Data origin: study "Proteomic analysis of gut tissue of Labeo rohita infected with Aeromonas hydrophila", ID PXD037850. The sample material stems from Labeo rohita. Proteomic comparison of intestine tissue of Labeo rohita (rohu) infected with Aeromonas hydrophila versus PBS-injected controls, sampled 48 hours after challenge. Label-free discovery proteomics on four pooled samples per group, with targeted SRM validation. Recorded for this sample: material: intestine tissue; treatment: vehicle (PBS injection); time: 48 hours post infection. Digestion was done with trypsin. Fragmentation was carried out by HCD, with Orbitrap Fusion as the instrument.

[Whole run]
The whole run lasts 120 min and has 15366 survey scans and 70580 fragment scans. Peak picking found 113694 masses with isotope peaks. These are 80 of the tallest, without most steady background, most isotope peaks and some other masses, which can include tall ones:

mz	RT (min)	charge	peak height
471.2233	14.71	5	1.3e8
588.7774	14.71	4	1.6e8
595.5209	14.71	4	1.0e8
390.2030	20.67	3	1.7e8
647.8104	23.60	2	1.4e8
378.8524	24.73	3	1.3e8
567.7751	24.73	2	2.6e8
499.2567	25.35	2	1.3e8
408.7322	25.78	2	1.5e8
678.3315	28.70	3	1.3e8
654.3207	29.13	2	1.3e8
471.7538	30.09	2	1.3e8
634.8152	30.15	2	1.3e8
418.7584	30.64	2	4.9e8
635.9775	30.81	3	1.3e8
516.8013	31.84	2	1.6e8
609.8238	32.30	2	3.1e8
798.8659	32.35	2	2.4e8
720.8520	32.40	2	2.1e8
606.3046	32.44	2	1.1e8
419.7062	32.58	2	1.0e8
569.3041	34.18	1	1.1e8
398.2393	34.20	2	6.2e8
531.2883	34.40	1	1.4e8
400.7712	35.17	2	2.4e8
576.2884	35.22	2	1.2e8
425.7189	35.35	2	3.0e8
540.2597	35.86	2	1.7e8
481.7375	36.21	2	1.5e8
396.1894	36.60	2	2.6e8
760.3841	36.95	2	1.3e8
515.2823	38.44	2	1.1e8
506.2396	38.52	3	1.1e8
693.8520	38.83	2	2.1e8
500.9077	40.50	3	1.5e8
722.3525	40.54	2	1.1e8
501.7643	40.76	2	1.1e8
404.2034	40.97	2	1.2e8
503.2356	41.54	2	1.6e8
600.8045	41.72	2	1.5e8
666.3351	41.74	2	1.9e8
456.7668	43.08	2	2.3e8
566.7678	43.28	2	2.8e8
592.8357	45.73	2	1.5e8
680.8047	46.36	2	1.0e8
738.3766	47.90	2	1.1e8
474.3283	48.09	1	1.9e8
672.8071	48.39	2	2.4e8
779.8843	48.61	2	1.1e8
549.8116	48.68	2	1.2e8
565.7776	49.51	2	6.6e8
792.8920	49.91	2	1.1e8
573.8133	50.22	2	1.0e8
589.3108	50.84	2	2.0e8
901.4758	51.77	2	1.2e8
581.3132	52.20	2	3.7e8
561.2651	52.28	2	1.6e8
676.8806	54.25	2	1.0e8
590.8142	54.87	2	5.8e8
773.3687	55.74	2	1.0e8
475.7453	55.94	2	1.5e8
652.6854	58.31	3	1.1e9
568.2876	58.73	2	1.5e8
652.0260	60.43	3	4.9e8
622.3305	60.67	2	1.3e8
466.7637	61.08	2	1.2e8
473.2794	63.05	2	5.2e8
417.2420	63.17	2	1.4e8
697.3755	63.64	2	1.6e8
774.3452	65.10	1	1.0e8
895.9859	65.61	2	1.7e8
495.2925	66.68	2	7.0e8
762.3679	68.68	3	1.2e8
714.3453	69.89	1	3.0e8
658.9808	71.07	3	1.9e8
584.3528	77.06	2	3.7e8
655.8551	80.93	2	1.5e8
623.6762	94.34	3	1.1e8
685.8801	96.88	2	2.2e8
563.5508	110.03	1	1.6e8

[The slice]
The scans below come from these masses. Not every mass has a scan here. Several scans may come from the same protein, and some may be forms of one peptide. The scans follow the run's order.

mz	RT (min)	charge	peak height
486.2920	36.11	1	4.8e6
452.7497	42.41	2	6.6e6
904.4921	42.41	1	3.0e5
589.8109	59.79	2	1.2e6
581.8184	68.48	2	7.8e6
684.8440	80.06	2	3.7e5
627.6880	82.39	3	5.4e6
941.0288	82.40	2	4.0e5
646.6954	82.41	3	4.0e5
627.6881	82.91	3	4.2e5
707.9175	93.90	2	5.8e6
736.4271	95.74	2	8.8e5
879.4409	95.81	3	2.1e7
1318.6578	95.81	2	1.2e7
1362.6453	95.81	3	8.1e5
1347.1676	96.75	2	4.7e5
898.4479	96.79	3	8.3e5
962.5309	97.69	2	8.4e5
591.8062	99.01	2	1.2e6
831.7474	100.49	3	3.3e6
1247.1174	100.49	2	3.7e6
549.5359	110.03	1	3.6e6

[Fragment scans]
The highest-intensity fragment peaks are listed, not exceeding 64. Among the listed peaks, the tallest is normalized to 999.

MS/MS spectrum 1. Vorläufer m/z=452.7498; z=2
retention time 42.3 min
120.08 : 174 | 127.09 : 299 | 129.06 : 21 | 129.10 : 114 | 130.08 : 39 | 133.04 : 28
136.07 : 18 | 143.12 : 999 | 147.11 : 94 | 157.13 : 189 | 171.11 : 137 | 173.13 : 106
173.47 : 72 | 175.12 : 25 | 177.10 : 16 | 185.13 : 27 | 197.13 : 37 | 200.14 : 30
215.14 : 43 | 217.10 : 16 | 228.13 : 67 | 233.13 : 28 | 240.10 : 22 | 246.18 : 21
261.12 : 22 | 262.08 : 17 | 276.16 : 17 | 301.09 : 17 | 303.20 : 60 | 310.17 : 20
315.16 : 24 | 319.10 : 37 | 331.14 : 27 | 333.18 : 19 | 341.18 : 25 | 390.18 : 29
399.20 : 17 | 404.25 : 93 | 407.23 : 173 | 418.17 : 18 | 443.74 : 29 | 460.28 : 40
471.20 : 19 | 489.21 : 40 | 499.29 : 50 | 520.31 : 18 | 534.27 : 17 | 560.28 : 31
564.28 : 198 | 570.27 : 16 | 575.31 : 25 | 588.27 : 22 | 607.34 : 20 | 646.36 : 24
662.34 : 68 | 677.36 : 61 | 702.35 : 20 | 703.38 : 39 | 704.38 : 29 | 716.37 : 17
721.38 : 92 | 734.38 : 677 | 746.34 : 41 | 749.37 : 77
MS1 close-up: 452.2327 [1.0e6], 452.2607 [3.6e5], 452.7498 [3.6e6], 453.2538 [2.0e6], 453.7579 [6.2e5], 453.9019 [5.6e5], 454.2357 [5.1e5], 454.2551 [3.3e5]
Plausible peptides:
1. GIGLC[+57.0215]TGVK, 0.99
Protein: Collagen alpha-3(VI) chain-like protein (ROHU_018803, A0A498NB91)
Peak annotations:
m/z 143.12: a2
m/z 734.38: y7
m/z 564.28: y5
m/z 171.11: b2
m/z 129.10: y1-H2O
m/z 147.11: y1
m/z 404.25: y4
m/z 228.13: b3
m/z 677.36: y6
m/z 303.20: y3
m/z 130.08: y1-NH3
m/z 319.10: C[+57.0215]TG internal
m/z 200.14: a3
m/z 443.74: p-H2O++
m/z 133.04: imm C(cam)
m/z 331.14: GLC[+57.0215] internal
m/z 246.18: y2
m/z 418.17: C[+57.0215]TGV internal
m/z 716.37: y7-H2O
m/z 262.08: C[+57.0215]T internal
m/z 301.09: C[+57.0215]TG-H2O internal
Probable second peptide in the scan: AINSLPYK/2 at m/z 453.26, with b2 185.13, y2 310.17, y3 407.23, y4 520.31, y5 607.34, y6 721.38

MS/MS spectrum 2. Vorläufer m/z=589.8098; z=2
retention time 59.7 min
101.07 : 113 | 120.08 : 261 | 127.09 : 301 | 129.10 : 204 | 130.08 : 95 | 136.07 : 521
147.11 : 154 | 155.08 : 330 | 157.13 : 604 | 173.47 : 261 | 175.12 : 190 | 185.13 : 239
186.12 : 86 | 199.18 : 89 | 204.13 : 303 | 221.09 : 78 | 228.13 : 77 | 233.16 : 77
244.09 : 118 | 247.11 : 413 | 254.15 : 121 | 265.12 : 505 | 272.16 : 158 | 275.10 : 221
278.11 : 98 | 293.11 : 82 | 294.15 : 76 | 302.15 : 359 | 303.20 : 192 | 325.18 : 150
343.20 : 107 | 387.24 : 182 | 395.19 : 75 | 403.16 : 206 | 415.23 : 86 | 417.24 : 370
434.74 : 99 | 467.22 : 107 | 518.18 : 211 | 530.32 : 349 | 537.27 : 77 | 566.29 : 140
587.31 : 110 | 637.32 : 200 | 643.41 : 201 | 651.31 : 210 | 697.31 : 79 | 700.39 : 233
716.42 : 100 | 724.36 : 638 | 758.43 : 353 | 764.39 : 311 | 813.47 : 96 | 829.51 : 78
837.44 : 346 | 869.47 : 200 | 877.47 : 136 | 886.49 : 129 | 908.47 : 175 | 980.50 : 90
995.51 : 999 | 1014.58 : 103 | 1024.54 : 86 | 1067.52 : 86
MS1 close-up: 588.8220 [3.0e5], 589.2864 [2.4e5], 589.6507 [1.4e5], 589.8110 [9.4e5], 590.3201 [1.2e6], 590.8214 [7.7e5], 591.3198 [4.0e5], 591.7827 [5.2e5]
Plausible peptides:
1. GPFLLNAATM[+15.9949]K, 0.90
Protein: Collagen alpha-3(VI) chain-like protein (ROHU_018803, A0A498NB91)
Peak annotations:
m/z 302.15: b3
m/z 155.08: b2
m/z 764.39: y7
m/z 127.09: a2
m/z 120.08: imm F
m/z 700.39: y7-CH4SO
m/z 651.31: y6
m/z 129.10: y1-H2O
m/z 387.24: a4
m/z 147.11: y1
m/z 877.47: y8
m/z 587.31: y6-CH4SO
m/z 813.47: y8-CH4SO
m/z 130.08: y1-NH3
m/z 1024.54: y9
m/z 415.23: b4
m/z 537.27: y5
m/z 294.15: y2
m/z 395.19: y3

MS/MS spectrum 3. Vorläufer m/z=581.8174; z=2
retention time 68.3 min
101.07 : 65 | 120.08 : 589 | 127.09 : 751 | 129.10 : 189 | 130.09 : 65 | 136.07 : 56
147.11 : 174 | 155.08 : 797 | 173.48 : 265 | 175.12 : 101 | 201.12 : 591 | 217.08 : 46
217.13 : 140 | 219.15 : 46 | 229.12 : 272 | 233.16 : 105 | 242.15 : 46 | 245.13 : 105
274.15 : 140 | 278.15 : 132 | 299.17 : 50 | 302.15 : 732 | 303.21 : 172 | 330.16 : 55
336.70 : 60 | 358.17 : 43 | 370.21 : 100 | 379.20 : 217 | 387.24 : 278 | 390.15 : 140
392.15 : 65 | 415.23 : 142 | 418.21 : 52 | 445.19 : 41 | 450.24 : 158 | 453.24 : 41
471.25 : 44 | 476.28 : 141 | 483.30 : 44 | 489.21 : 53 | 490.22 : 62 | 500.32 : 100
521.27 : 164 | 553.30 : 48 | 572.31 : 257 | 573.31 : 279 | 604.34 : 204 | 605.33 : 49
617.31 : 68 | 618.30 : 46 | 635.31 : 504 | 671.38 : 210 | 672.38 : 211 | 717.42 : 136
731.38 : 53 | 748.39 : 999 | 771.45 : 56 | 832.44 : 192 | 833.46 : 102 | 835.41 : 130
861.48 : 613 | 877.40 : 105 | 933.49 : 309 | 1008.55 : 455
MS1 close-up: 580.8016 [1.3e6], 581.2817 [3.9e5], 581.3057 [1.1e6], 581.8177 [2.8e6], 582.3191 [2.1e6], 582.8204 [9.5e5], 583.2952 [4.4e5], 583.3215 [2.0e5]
Compared with scan 2, the neutral mass is about 15.98 Da lighter. The peaks in common include scan 2's b2, b3, b4 and y1. Shifted by that mass: scan 2's y5 to 521.27, y6 to 635.31, y7 to 748.39, y8 to 861.48, y9 to 1008.55.
Plausible peptides:
1. GPFLLNAATMK, 0.99
Protein: Collagen alpha-3(VI) chain-like protein (ROHU_018803, A0A498NB91)
Peak annotations:
m/z 748.39: y7
m/z 155.08: b2
m/z 127.09: a2
m/z 302.15: b3
m/z 861.48: y8
m/z 120.08: imm F
m/z 635.31: y6
m/z 1008.55: y9
m/z 387.24: a4
m/z 379.20: y3
m/z 129.10: y1-H2O
m/z 147.11: y1
m/z 521.27: y5
m/z 450.24: y4
m/z 415.23: b4
m/z 274.15: a3
m/z 217.13: PF-CO internal
m/z 278.15: y2
m/z 245.13: PF internal
m/z 370.21: LNAA internal
m/z 130.09: y1-NH3
m/z 731.38: y7-NH3
m/z 299.17: LNA internal
m/z 553.30: y10++
m/z 358.17: NAAT internal
Probable second peptide in the scan: DLTDLQSTLR/2 at m/z 581.31, with y1 175.12, b2 229.12, b3 330.16, b4 445.19, y4 476.28, y5 604.34, y6 717.42, y7 832.44, y8 933.49

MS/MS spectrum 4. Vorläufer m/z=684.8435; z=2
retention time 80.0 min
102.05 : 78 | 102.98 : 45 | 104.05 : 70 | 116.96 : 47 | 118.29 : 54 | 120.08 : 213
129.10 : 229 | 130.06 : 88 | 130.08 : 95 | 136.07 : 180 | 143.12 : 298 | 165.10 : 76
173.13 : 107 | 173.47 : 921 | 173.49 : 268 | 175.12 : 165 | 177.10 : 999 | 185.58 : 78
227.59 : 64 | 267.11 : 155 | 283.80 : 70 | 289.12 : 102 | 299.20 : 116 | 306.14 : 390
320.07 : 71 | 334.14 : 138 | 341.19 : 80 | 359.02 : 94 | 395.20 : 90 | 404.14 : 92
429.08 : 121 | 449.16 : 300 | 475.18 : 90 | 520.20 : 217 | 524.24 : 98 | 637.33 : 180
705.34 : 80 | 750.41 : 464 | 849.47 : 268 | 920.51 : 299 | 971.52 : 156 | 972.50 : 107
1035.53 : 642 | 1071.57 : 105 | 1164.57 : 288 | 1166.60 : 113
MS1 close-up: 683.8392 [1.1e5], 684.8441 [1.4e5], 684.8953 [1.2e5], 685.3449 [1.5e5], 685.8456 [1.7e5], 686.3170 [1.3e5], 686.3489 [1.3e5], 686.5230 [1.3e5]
Plausible peptides:
1. [+57.0215]-FEDAVLLEYGR, 0.85
Protein: Collagen alpha-3(VI) chain-like protein (ROHU_018803, A0A498NB91)
Peak annotations:
m/z 177.10: a1
m/z 1035.53: y9
m/z 750.41: y6
m/z 306.14: a2
m/z 449.16: b3
m/z 920.51: y8
m/z 1164.57: y10
m/z 849.47: y7
m/z 520.20: b4
m/z 120.08: imm F
m/z 136.07: imm Y
m/z 637.33: y5
m/z 175.12: y1
m/z 334.14: b2
m/z 524.24: y4
m/z 395.20: y3
m/z 102.05: imm E

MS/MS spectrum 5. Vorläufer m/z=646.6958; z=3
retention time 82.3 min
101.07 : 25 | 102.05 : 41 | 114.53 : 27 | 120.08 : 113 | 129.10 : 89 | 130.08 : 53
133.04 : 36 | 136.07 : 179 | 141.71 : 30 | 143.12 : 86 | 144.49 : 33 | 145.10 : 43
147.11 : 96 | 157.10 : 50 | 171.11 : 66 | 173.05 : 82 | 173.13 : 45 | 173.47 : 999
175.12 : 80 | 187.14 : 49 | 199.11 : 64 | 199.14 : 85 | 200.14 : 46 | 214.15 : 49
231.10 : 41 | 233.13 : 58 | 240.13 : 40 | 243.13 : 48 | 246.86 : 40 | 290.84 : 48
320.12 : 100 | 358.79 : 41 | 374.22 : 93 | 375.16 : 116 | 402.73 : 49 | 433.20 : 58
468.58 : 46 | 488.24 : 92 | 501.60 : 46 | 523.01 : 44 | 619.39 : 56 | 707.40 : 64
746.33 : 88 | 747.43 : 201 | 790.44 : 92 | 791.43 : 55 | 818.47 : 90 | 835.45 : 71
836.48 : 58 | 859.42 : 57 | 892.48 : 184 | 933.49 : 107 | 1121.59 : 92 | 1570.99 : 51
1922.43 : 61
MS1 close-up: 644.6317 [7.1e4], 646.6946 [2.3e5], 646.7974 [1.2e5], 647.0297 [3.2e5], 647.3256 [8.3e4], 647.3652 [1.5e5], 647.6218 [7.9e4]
Plausible peptides:
1. [+57.0215]-VVIHLTDGLDAPYNILK, 0.35
2. VVIH[+57.0215]LTDGLDAPYNILK, 0.30
The peaks do not settle the modification site.
Protein: Collagen alpha-3(VI) chain-like protein (ROHU_018803, A0A498NB91), if the peptide is right
Peak annotations (top candidate):
m/z 747.43: y6
m/z 892.48: b8
m/z 136.07: imm Y
m/z 375.16: PYN internal
m/z 933.49: y8
m/z 147.11: y1
m/z 374.22: y6++
m/z 488.24: PYNI internal
m/z 818.47: y7
m/z 129.10: a1
m/z 835.45: b7
m/z 619.39: b5
m/z 130.08: y1-NH3
m/z 157.10: b1
m/z 187.14: y3++

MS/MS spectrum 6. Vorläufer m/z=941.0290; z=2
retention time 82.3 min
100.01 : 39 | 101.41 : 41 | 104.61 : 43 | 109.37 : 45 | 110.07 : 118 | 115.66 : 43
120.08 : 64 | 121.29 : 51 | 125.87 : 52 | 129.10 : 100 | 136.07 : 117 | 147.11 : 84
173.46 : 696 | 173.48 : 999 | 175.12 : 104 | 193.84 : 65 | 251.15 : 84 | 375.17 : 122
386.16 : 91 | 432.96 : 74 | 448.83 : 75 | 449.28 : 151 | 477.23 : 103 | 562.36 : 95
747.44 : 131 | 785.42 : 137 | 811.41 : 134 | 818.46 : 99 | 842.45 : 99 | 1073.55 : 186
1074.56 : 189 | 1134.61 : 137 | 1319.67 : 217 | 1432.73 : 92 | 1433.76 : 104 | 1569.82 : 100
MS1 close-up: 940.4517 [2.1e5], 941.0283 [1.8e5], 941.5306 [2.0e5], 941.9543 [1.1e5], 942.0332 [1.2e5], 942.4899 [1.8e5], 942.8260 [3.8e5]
Plausible peptides:
1. VVIHLTDGLDAPYNILK, 0.90
Protein: Collagen alpha-3(VI) chain-like protein (ROHU_018803, A0A498NB91)
Peak annotations:
m/z 1319.67: y12
m/z 449.28: b4
m/z 1134.61: b11
m/z 785.42: y14++
m/z 811.41: b15++
m/z 747.44: y6
m/z 375.17: PYN internal
m/z 110.07: imm H
m/z 136.07: imm Y
m/z 129.10: y1-H2O
m/z 1569.82: y14
m/z 818.46: y7
m/z 562.36: b5
m/z 147.11: y1

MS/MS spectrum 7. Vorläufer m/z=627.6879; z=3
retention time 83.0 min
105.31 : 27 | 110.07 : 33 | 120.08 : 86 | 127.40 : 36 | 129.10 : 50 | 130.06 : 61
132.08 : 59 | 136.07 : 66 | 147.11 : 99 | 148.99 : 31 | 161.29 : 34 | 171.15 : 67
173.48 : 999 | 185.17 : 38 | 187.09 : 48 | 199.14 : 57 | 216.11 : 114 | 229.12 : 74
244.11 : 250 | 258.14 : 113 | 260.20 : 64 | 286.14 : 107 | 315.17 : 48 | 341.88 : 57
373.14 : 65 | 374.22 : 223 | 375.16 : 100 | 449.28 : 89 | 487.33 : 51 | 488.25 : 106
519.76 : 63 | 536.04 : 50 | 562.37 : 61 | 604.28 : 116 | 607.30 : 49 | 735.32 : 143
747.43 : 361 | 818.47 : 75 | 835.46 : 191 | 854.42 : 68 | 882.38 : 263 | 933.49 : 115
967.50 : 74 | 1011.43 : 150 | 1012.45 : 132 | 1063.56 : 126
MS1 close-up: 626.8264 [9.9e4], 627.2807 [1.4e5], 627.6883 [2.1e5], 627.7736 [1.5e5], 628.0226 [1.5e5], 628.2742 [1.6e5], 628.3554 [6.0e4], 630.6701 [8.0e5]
The same neutral mass as scan 6, at another charge. Shared peaks include scan 6's b4, b5, y1, y6 and y7.
Plausible peptides:
1. VVIHLTDGLDAPYNILK, 0.99
Protein: Collagen alpha-3(VI) chain-like protein (ROHU_018803, A0A498NB91)
Peak annotations:
m/z 747.43: y6
m/z 374.22: y6++
m/z 835.46: b8
m/z 1063.56: b10
m/z 933.49: y8
m/z 286.14: DGL internal
m/z 488.25: PYNI internal
m/z 375.16: PYN internal
m/z 147.11: y1
m/z 449.28: b4
m/z 818.47: y7
m/z 171.15: a2
m/z 136.07: imm Y
m/z 260.20: y2
m/z 562.37: b5
m/z 199.14: b2
m/z 129.10: y1-H2O
m/z 110.07: imm H
Probable second peptide in the scan: GWEFMWNER/2 at m/z 627.77, with b2 244.11, y4 604.28, y5 735.32, y6 882.38, y7 1011.43

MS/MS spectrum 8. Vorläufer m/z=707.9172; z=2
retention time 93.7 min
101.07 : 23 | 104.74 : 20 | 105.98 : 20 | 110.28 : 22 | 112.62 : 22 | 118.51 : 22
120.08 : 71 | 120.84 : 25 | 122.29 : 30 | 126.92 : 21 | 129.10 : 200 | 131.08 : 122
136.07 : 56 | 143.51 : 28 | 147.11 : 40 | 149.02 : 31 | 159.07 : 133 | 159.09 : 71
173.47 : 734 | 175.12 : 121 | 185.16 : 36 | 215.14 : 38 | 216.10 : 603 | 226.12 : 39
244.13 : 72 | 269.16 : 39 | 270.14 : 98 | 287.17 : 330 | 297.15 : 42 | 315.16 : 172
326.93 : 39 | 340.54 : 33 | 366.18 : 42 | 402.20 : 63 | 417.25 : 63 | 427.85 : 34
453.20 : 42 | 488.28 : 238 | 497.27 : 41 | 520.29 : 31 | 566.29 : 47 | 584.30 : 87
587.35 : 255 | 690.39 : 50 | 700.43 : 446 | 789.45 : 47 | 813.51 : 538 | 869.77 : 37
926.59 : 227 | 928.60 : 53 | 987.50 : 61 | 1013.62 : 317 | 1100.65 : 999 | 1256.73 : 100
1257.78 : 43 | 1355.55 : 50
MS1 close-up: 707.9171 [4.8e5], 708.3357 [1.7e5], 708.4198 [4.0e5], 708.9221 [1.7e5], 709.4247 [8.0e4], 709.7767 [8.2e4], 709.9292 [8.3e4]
Plausible peptides:
1. SAGVSSLILVALER, 0.99
Protein: Collagen alpha-3(VI) chain-like protein (ROHU_018803, A0A498NB91)
Peak annotations:
m/z 1100.65: y10
m/z 216.10: b3
m/z 813.51: y7
m/z 700.43: y6
m/z 287.17: a4
m/z 1013.62: y9
m/z 587.35: y5
m/z 488.28: y4
m/z 926.59: y8
m/z 315.16: b4
m/z 159.07: b2
m/z 131.08: a2
m/z 175.12: y1
m/z 1256.73: y12
m/z 584.30: b7-H2O
m/z 244.13: GVS internal
m/z 402.20: b5
m/z 417.25: y3
m/z 297.15: b4-H2O
m/z 226.12: GVS-H2O internal

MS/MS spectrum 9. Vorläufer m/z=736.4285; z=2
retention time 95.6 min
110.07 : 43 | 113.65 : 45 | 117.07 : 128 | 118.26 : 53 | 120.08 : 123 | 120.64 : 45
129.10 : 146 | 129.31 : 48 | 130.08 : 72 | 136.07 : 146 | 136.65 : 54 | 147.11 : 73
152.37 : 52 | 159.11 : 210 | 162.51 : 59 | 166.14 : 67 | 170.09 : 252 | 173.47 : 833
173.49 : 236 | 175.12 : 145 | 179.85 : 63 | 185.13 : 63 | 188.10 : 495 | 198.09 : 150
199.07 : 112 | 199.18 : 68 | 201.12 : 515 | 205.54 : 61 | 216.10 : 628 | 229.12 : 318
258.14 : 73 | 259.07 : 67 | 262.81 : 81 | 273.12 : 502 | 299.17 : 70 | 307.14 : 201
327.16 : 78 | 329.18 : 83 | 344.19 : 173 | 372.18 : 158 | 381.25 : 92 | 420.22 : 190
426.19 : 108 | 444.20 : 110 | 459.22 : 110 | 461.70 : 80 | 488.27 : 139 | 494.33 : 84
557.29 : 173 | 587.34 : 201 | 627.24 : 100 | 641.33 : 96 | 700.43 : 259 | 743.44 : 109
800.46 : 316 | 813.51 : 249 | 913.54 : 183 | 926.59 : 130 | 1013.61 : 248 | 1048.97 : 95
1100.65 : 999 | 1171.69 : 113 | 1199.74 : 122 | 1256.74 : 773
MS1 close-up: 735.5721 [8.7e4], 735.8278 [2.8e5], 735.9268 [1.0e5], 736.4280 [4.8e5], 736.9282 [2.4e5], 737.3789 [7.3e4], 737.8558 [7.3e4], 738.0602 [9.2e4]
Compared with scan 8, the neutral mass is about 57.02 Da heavier. The peaks in common include that scan's y4, y5, y6, y7, y8, y9, y10 and y12. Shifted by that mass: that scan's b2 to 216.10, b3 to 273.12, b4 to 372.18, b5 to 459.22.
Plausible peptides:
1. [+57.0215]-SAGVSSLILVALER, 0.70
Protein: Collagen alpha-3(VI) chain-like protein (ROHU_018803, A0A498NB91), if the peptide is right
Peak annotations:
m/z 1100.65: y10
m/z 1256.74: y12
m/z 216.10: b2
m/z 201.12: SL internal
m/z 273.12: b3
m/z 188.10: a2
m/z 700.43: y6
m/z 813.51: y7
m/z 1013.61: y9
m/z 587.34: y5
m/z 344.19: a4
m/z 372.18: b4
m/z 198.09: b2-H2O
m/z 175.12: y1
m/z 488.27: y4
m/z 926.59: y8
m/z 117.07: a1
m/z 1199.74: y11
m/z 459.22: b5
m/z 641.33: b7-H2O
m/z 185.13: AL internal

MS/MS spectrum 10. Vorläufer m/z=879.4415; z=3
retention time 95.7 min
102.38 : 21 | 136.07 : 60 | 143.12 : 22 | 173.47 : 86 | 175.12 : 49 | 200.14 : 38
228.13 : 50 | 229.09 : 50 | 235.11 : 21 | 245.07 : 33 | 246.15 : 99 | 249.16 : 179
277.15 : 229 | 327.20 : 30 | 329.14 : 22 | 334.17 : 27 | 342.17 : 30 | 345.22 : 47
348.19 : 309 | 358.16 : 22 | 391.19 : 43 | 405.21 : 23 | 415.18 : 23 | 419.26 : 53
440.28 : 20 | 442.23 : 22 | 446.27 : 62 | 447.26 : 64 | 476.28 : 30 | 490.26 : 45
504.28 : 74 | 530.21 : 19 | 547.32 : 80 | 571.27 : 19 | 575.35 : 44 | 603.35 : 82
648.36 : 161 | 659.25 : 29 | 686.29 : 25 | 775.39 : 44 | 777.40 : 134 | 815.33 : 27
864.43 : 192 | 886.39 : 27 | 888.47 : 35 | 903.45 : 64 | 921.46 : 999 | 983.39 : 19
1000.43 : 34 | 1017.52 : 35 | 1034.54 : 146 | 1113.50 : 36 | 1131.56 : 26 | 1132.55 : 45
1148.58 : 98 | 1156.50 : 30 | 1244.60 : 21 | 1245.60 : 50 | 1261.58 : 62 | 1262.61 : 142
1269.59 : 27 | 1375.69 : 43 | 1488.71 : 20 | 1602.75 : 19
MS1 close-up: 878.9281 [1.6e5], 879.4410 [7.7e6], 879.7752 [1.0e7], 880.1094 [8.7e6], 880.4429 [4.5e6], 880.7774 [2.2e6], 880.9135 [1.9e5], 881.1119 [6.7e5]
Plausible peptides:
1. IYAVGVGDIEDELNNLGSETTTVAR, 0.99
Protein: Collagen alpha-3(VI) chain-like protein (ROHU_018803, A0A498NB91)
Peak annotations:
m/z 921.46: y9
m/z 348.19: b3
m/z 277.15: b2
m/z 864.43: y8
m/z 249.16: a2
m/z 648.36: y6
m/z 1034.54: y10
m/z 777.40: y7
m/z 246.15: y2
m/z 1148.58: y11
m/z 603.35: b6
m/z 547.32: y5
m/z 504.28: b5
m/z 447.26: b4
m/z 903.45: y9-H2O
m/z 1261.58: b12
m/z 446.27: y4
m/z 136.07: imm Y
m/z 419.26: a4
m/z 228.13: LN internal
m/z 229.09: NN internal
m/z 1245.60: y12-NH3
m/z 175.12: y1
m/z 345.22: y3
m/z 1132.55: b11
m/z 575.35: a6
m/z 775.39: b8
m/z 391.19: YAVG internal
m/z 200.14: LN-CO internal
m/z 1017.52: b10
m/z 888.47: b9
m/z 245.07: ED internal
m/z 476.28: a5
m/z 342.17: LNN internal
m/z 327.20: AVGV internal
m/z 334.17: YAV internal
m/z 1131.56: y11-NH3
m/z 415.18: GDIE internal
m/z 329.14: GVGD internal
m/z 358.16: DIE internal
m/z 1244.60: y12-H2O
m/z 235.11: YA internal
m/z 1488.71: b14
m/z 1602.75: b15

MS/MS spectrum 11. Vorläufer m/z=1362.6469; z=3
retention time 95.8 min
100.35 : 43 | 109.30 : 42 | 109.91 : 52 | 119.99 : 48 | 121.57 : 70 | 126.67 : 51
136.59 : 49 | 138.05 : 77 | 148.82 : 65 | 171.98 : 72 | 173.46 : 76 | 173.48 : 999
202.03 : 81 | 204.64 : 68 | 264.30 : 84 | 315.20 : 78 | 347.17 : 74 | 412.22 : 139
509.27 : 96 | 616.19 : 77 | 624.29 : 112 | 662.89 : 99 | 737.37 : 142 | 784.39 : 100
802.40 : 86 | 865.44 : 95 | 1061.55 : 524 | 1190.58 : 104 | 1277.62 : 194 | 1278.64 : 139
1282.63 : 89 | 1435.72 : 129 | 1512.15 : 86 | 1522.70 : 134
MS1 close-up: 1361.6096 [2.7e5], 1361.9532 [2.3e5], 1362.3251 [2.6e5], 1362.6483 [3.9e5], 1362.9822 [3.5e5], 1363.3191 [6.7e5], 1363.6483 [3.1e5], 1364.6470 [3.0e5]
Plausible peptides:
1. ITQMQSISC[+57.0215]TSGQVPSVQVGMLAMDSASEPVQLDFTNK selected as M+1, 0.40
2. ITQMQSISC[+57.0215]TSGQ[+0.9840]VPSVQVGMLAMDSASEPVQLDFTNK, 0.35
3. ITQMQSISC[+57.0215]TSGQVPSVQ[+0.9840]VGMLAMDSASEPVQLDFTNK, 0.15
Either deamidation, or the instrument picked a heavier isotope.
Protein: Collagen alpha-3(VI) chain-like protein (ROHU_018803, A0A498NB91)
Peak annotations (top candidate):
m/z 1061.55: y9
m/z 1277.62: y11
m/z 737.37: y6
m/z 412.22: QVPS internal
m/z 1435.72: y13
m/z 624.29: y5
m/z 1190.58: y10
m/z 784.39: b7-H2O
m/z 509.27: y4
m/z 865.44: y7
m/z 1282.63: y24++
m/z 802.40: b7
m/z 315.20: a3

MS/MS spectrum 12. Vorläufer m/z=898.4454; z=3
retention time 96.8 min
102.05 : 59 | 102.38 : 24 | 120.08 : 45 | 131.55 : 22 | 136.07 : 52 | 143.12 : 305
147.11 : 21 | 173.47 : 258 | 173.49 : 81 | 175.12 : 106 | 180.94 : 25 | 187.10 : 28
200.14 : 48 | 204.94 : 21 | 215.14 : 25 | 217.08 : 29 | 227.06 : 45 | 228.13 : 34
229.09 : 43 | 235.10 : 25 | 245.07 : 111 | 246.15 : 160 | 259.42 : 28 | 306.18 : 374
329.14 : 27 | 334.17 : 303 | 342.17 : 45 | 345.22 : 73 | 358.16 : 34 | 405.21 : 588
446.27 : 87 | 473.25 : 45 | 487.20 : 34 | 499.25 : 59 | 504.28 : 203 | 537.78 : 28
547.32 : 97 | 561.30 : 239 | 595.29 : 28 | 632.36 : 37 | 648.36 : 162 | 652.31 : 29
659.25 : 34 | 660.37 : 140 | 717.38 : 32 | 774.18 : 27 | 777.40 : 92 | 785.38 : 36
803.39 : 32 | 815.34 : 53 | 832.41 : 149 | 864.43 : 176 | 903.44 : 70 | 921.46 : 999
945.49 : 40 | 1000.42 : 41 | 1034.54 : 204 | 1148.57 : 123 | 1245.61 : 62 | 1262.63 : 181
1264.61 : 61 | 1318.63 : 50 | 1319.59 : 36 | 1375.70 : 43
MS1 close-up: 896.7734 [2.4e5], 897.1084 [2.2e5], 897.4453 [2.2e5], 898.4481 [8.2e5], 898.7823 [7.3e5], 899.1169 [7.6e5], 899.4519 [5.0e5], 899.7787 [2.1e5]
Relative to scan 10, this peptide measures about 57.01 Da heavier. The peaks in common include that scan's y4, y5, y6, y7, y8, y9, y10 and y11. Moved by the same mass: scan 10's b2 to 334.17, b3 to 405.21, b4 to 504.28, b5 to 561.30, b6 to 660.37.
Plausible peptides:
1. [+57.0215]-IYAVGVGDIEDELNNLGSETTTVAR, 0.75
Protein: Collagen alpha-3(VI) chain-like protein (ROHU_018803, A0A498NB91), if the peptide is right
Peak annotations:
m/z 921.46: y9
m/z 405.21: b3
m/z 306.18: a2
m/z 143.12: a1
m/z 334.17: b2
m/z 561.30: b5
m/z 1034.54: y10
m/z 504.28: b4
m/z 1262.63: y12
m/z 864.43: y8
m/z 648.36: y6
m/z 246.15: y2
m/z 832.41: b8
m/z 660.37: b6
m/z 1148.57: y11
m/z 245.07: ED internal
m/z 175.12: y1
m/z 547.32: y5
m/z 777.40: y7
m/z 446.27: y4
m/z 345.22: y3
m/z 903.44: y9-H2O
m/z 102.05: imm E
m/z 136.07: imm Y
m/z 200.14: LN-CO internal
m/z 342.17: LNN internal
m/z 227.06: ED-H2O internal
m/z 229.09: NN internal
m/z 1375.70: y13
m/z 945.49: b9
m/z 487.20: IEDE internal
m/z 358.16: DIE internal
m/z 228.13: LN internal
m/z 717.38: b7
m/z 217.08: SE internal

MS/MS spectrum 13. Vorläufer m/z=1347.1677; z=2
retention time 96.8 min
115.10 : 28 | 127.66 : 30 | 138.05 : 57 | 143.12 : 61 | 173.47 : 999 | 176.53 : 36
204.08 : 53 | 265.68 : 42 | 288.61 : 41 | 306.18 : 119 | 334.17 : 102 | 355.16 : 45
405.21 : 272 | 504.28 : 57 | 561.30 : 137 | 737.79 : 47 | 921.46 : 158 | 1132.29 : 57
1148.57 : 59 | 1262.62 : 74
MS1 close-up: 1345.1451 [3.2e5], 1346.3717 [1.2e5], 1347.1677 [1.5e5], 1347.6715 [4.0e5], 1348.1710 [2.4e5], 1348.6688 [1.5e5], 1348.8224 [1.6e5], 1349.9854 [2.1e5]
Plausible peptides:
1. [+57.0215]-IYAVGVGDIEDELNNLGSETTTVAR, 0.40
Protein: Collagen alpha-3(VI) chain-like protein (ROHU_018803, A0A498NB91), if the peptide is right
Peak annotations:
m/z 405.21: b3
m/z 921.46: y9
m/z 561.30: b5
m/z 306.18: a2
m/z 334.17: b2
m/z 1262.62: y12
m/z 143.12: a1
m/z 1148.57: y11
m/z 504.28: b4

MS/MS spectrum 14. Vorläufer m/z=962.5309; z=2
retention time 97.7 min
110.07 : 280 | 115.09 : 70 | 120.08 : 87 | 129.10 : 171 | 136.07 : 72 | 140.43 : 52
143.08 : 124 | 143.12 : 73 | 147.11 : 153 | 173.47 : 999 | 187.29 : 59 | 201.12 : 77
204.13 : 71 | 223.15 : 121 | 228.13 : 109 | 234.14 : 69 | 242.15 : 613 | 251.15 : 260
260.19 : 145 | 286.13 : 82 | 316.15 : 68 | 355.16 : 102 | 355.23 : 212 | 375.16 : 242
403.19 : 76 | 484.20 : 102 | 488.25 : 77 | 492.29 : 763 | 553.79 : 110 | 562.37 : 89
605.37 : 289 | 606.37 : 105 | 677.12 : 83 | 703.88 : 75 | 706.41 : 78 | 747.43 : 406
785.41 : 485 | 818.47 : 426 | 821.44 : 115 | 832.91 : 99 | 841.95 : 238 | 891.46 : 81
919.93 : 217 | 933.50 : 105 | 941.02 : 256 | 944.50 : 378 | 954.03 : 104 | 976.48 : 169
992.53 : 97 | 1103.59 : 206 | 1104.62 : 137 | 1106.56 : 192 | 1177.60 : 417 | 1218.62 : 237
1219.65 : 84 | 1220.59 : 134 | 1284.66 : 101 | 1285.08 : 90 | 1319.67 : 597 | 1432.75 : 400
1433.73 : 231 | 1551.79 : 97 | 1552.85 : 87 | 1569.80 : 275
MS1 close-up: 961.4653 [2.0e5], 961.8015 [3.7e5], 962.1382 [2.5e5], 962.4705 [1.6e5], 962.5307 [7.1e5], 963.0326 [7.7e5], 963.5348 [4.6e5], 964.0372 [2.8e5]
Compared with scan 6, the neutral mass is about 43.00 Da heavier. Shared peaks include scan 6's y1, y6, y7, y12, y14 and y14++. Shifted by that mass: that scan's b4 to 492.29, b5 to 605.37, b11 to 1177.60.
Plausible peptides:
1. [+43.0058]-VVIHLTDGLDAPYNILK, 0.85
Protein: Collagen alpha-3(VI) chain-like protein (ROHU_018803, A0A498NB91)
Peak annotations:
m/z 492.29: b4
m/z 242.15: b2
m/z 1319.67: y12
m/z 785.41: y14++
m/z 818.47: y7
m/z 1177.60: b11
m/z 747.43: y6
m/z 1432.75: y13
m/z 605.37: b5
m/z 110.07: imm H
m/z 1569.80: y14
m/z 251.15: IH internal
m/z 375.16: PYN internal
m/z 841.95: y15++
m/z 1218.62: y11
m/z 355.23: b3
m/z 1103.59: y10
m/z 1106.56: b10
m/z 129.10: y1-H2O
m/z 147.11: y1
m/z 260.19: y2
m/z 143.08: b1
m/z 223.15: IH-CO internal
m/z 821.44: b7
m/z 553.79: b10++
m/z 228.13: NI internal
m/z 933.50: y8
m/z 1551.79: b14
m/z 286.13: DGL internal
m/z 706.41: b6
m/z 488.25: PYNI internal
m/z 136.07: imm Y
m/z 115.09: a1

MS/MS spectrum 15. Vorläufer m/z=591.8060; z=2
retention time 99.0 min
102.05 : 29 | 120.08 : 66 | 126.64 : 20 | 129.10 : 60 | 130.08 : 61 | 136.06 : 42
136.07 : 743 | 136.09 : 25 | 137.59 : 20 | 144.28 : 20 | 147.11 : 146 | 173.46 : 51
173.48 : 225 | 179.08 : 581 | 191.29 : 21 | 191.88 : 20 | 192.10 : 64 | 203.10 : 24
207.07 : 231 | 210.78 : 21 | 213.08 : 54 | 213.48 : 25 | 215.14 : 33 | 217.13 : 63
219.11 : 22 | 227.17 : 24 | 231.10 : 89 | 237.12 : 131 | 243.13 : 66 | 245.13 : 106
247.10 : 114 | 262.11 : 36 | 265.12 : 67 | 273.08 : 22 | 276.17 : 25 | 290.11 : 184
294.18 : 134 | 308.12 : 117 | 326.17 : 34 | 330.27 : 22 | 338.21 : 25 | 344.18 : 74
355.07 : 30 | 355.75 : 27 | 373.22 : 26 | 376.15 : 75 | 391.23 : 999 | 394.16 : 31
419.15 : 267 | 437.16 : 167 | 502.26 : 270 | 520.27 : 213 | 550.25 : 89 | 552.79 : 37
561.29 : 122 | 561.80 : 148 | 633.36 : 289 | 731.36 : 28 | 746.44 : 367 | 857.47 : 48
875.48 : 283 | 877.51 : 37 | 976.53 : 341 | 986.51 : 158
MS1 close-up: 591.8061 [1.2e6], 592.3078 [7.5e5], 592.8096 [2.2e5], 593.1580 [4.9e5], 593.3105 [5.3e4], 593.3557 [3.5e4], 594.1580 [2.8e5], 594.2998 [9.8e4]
Plausible peptides:
1. [+43.0058]-YTELLEPFK, 0.90
Protein: Collagen alpha-3(VI) chain-like protein (ROHU_018803, A0A498NB91)
Peak annotations:
m/z 391.23: y3
m/z 136.07: imm Y
m/z 179.08: a1
m/z 746.44: y6
m/z 976.53: y8
m/z 633.36: y5
m/z 875.48: y7
m/z 502.26: y4-H2O
m/z 419.15: b3-H2O
m/z 207.07: b1
m/z 520.27: y4
m/z 290.11: b2-H2O
m/z 437.16: b3
m/z 147.11: y1
m/z 294.18: y2
m/z 308.12: b2
m/z 245.13: PF internal
m/z 550.25: b4
m/z 231.10: TE internal
m/z 344.18: TEL internal
m/z 243.13: EL internal
m/z 120.08: imm F
m/z 217.13: PF-CO internal
m/z 130.08: y1-NH3
m/z 129.10: y1-H2O
m/z 213.08: TE-H2O internal
m/z 857.47: y7-H2O
m/z 326.17: TEL-H2O internal
m/z 215.14: EL-CO internal
m/z 102.05: imm E
m/z 373.22: y3-H2O
m/z 276.17: y2-H2O
m/z 203.10: TE-CO internal
m/z 227.17: LL internal

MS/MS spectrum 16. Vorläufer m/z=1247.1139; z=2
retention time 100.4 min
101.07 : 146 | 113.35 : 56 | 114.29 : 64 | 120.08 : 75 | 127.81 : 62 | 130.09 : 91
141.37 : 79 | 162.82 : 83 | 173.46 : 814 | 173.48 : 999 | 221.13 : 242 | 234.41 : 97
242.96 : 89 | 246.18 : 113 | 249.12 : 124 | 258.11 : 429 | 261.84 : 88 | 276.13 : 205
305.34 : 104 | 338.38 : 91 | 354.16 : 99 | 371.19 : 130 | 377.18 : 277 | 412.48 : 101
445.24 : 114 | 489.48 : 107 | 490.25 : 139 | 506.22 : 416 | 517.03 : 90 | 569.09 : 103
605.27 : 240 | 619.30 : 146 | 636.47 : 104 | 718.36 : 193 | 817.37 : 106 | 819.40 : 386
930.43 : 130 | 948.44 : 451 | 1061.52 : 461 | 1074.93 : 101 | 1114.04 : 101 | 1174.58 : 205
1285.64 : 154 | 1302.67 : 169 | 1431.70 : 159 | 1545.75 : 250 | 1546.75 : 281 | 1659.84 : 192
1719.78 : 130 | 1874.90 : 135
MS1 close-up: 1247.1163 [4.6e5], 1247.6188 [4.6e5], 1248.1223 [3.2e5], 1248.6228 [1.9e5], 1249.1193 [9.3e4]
Plausible peptides:
1. TFQELSELNEQILETLDDEVK, 0.99
Protein: Collagen alpha-3(VI) chain-like protein (ROHU_018803, A0A498NB91)
Peak annotations:
m/z 1061.52: y9
m/z 948.44: y8
m/z 258.11: QE internal
m/z 506.22: b4
m/z 819.40: y7
m/z 1546.75: b13 iso1
m/z 377.18: b3
m/z 1545.75: b13
m/z 221.13: a2
m/z 605.27: y5
m/z 276.13: FQ internal
m/z 718.36: y6
m/z 1302.67: y11
m/z 1431.70: y12
m/z 1285.64: y11-NH3
m/z 101.07: imm Q
m/z 619.30: b5
m/z 490.25: y4
m/z 1874.90: y16
m/z 371.19: QEL internal
m/z 930.43: y8-H2O
m/z 249.12: b2
m/z 246.18: y2
m/z 817.37: b7-H2O
m/z 1114.04: y19-H2O++
m/z 130.09: y1-NH3
m/z 120.08: imm F

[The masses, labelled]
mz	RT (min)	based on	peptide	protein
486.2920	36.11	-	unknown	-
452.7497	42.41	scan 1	GIGLC[+57.0215]TGVK	Collagen alpha-3(VI) chain-like protein (A0A498NB91)
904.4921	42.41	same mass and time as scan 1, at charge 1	GIGLC[+57.0215]TGVK	Collagen alpha-3(VI) chain-like protein (A0A498NB91)
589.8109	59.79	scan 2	GPFLLNAATM[+15.9949]K	Collagen alpha-3(VI) chain-like protein (A0A498NB91)
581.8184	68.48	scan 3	GPFLLNAATMK	Collagen alpha-3(VI) chain-like protein (A0A498NB91)
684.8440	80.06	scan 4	[+57.0215]-FEDAVLLEYGR	Collagen alpha-3(VI) chain-like protein (A0A498NB91)
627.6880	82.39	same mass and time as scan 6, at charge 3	VVIHLTDGLDAPYNILK	Collagen alpha-3(VI) chain-like protein (A0A498NB91)
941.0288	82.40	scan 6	VVIHLTDGLDAPYNILK	Collagen alpha-3(VI) chain-like protein (A0A498NB91)
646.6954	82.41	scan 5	[+57.0215]-VVIHLTDGLDAPYNILK (only a guess)	Collagen alpha-3(VI) chain-like protein (A0A498NB91), if the peptide is right
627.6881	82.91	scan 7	VVIHLTDGLDAPYNILK	Collagen alpha-3(VI) chain-like protein (A0A498NB91)
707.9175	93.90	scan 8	SAGVSSLILVALER	Collagen alpha-3(VI) chain-like protein (A0A498NB91)
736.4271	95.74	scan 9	[+57.0215]-SAGVSSLILVALER (uncertain)	Collagen alpha-3(VI) chain-like protein (A0A498NB91), if the peptide is right
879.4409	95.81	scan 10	IYAVGVGDIEDELNNLGSETTTVAR	Collagen alpha-3(VI) chain-like protein (A0A498NB91)
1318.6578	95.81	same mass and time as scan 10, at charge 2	IYAVGVGDIEDELNNLGSETTTVAR	Collagen alpha-3(VI) chain-like protein (A0A498NB91)
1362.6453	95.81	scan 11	ITQMQSISC[+57.0215]TSGQVPSVQVGMLAMDSASEPVQLDFTNK selected as M+1 (uncertain)	Collagen alpha-3(VI) chain-like protein (A0A498NB91)
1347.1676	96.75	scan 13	[+57.0215]-IYAVGVGDIEDELNNLGSETTTVAR (only a guess)	Collagen alpha-3(VI) chain-like protein (A0A498NB91), if the peptide is right
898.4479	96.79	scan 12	[+57.0215]-IYAVGVGDIEDELNNLGSETTTVAR (uncertain)	Collagen alpha-3(VI) chain-like protein (A0A498NB91), if the peptide is right
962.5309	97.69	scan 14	[+43.0058]-VVIHLTDGLDAPYNILK	Collagen alpha-3(VI) chain-like protein (A0A498NB91)
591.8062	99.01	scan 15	[+43.0058]-YTELLEPFK	Collagen alpha-3(VI) chain-like protein (A0A498NB91)
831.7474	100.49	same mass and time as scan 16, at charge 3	TFQELSELNEQILETLDDEVK	Collagen alpha-3(VI) chain-like protein (A0A498NB91)
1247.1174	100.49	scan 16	TFQELSELNEQILETLDDEVK	Collagen alpha-3(VI) chain-like protein (A0A498NB91)
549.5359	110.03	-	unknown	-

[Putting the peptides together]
- Scans 1, 2, 3, 4, 6, 7, 8, 10, 11, 14, 15 and 16: 9 peptides of Collagen alpha-3(VI) chain-like protein (ROHU_018803, A0A498NB91). These scans cover residues 3587-3611, 3614-3643, 3682-3728, 3734-3744, 3760-3776, 3784-3797 and 3801-3811 of its 4941 residues. Scans 5, 9, 12 and 13 may belong here too.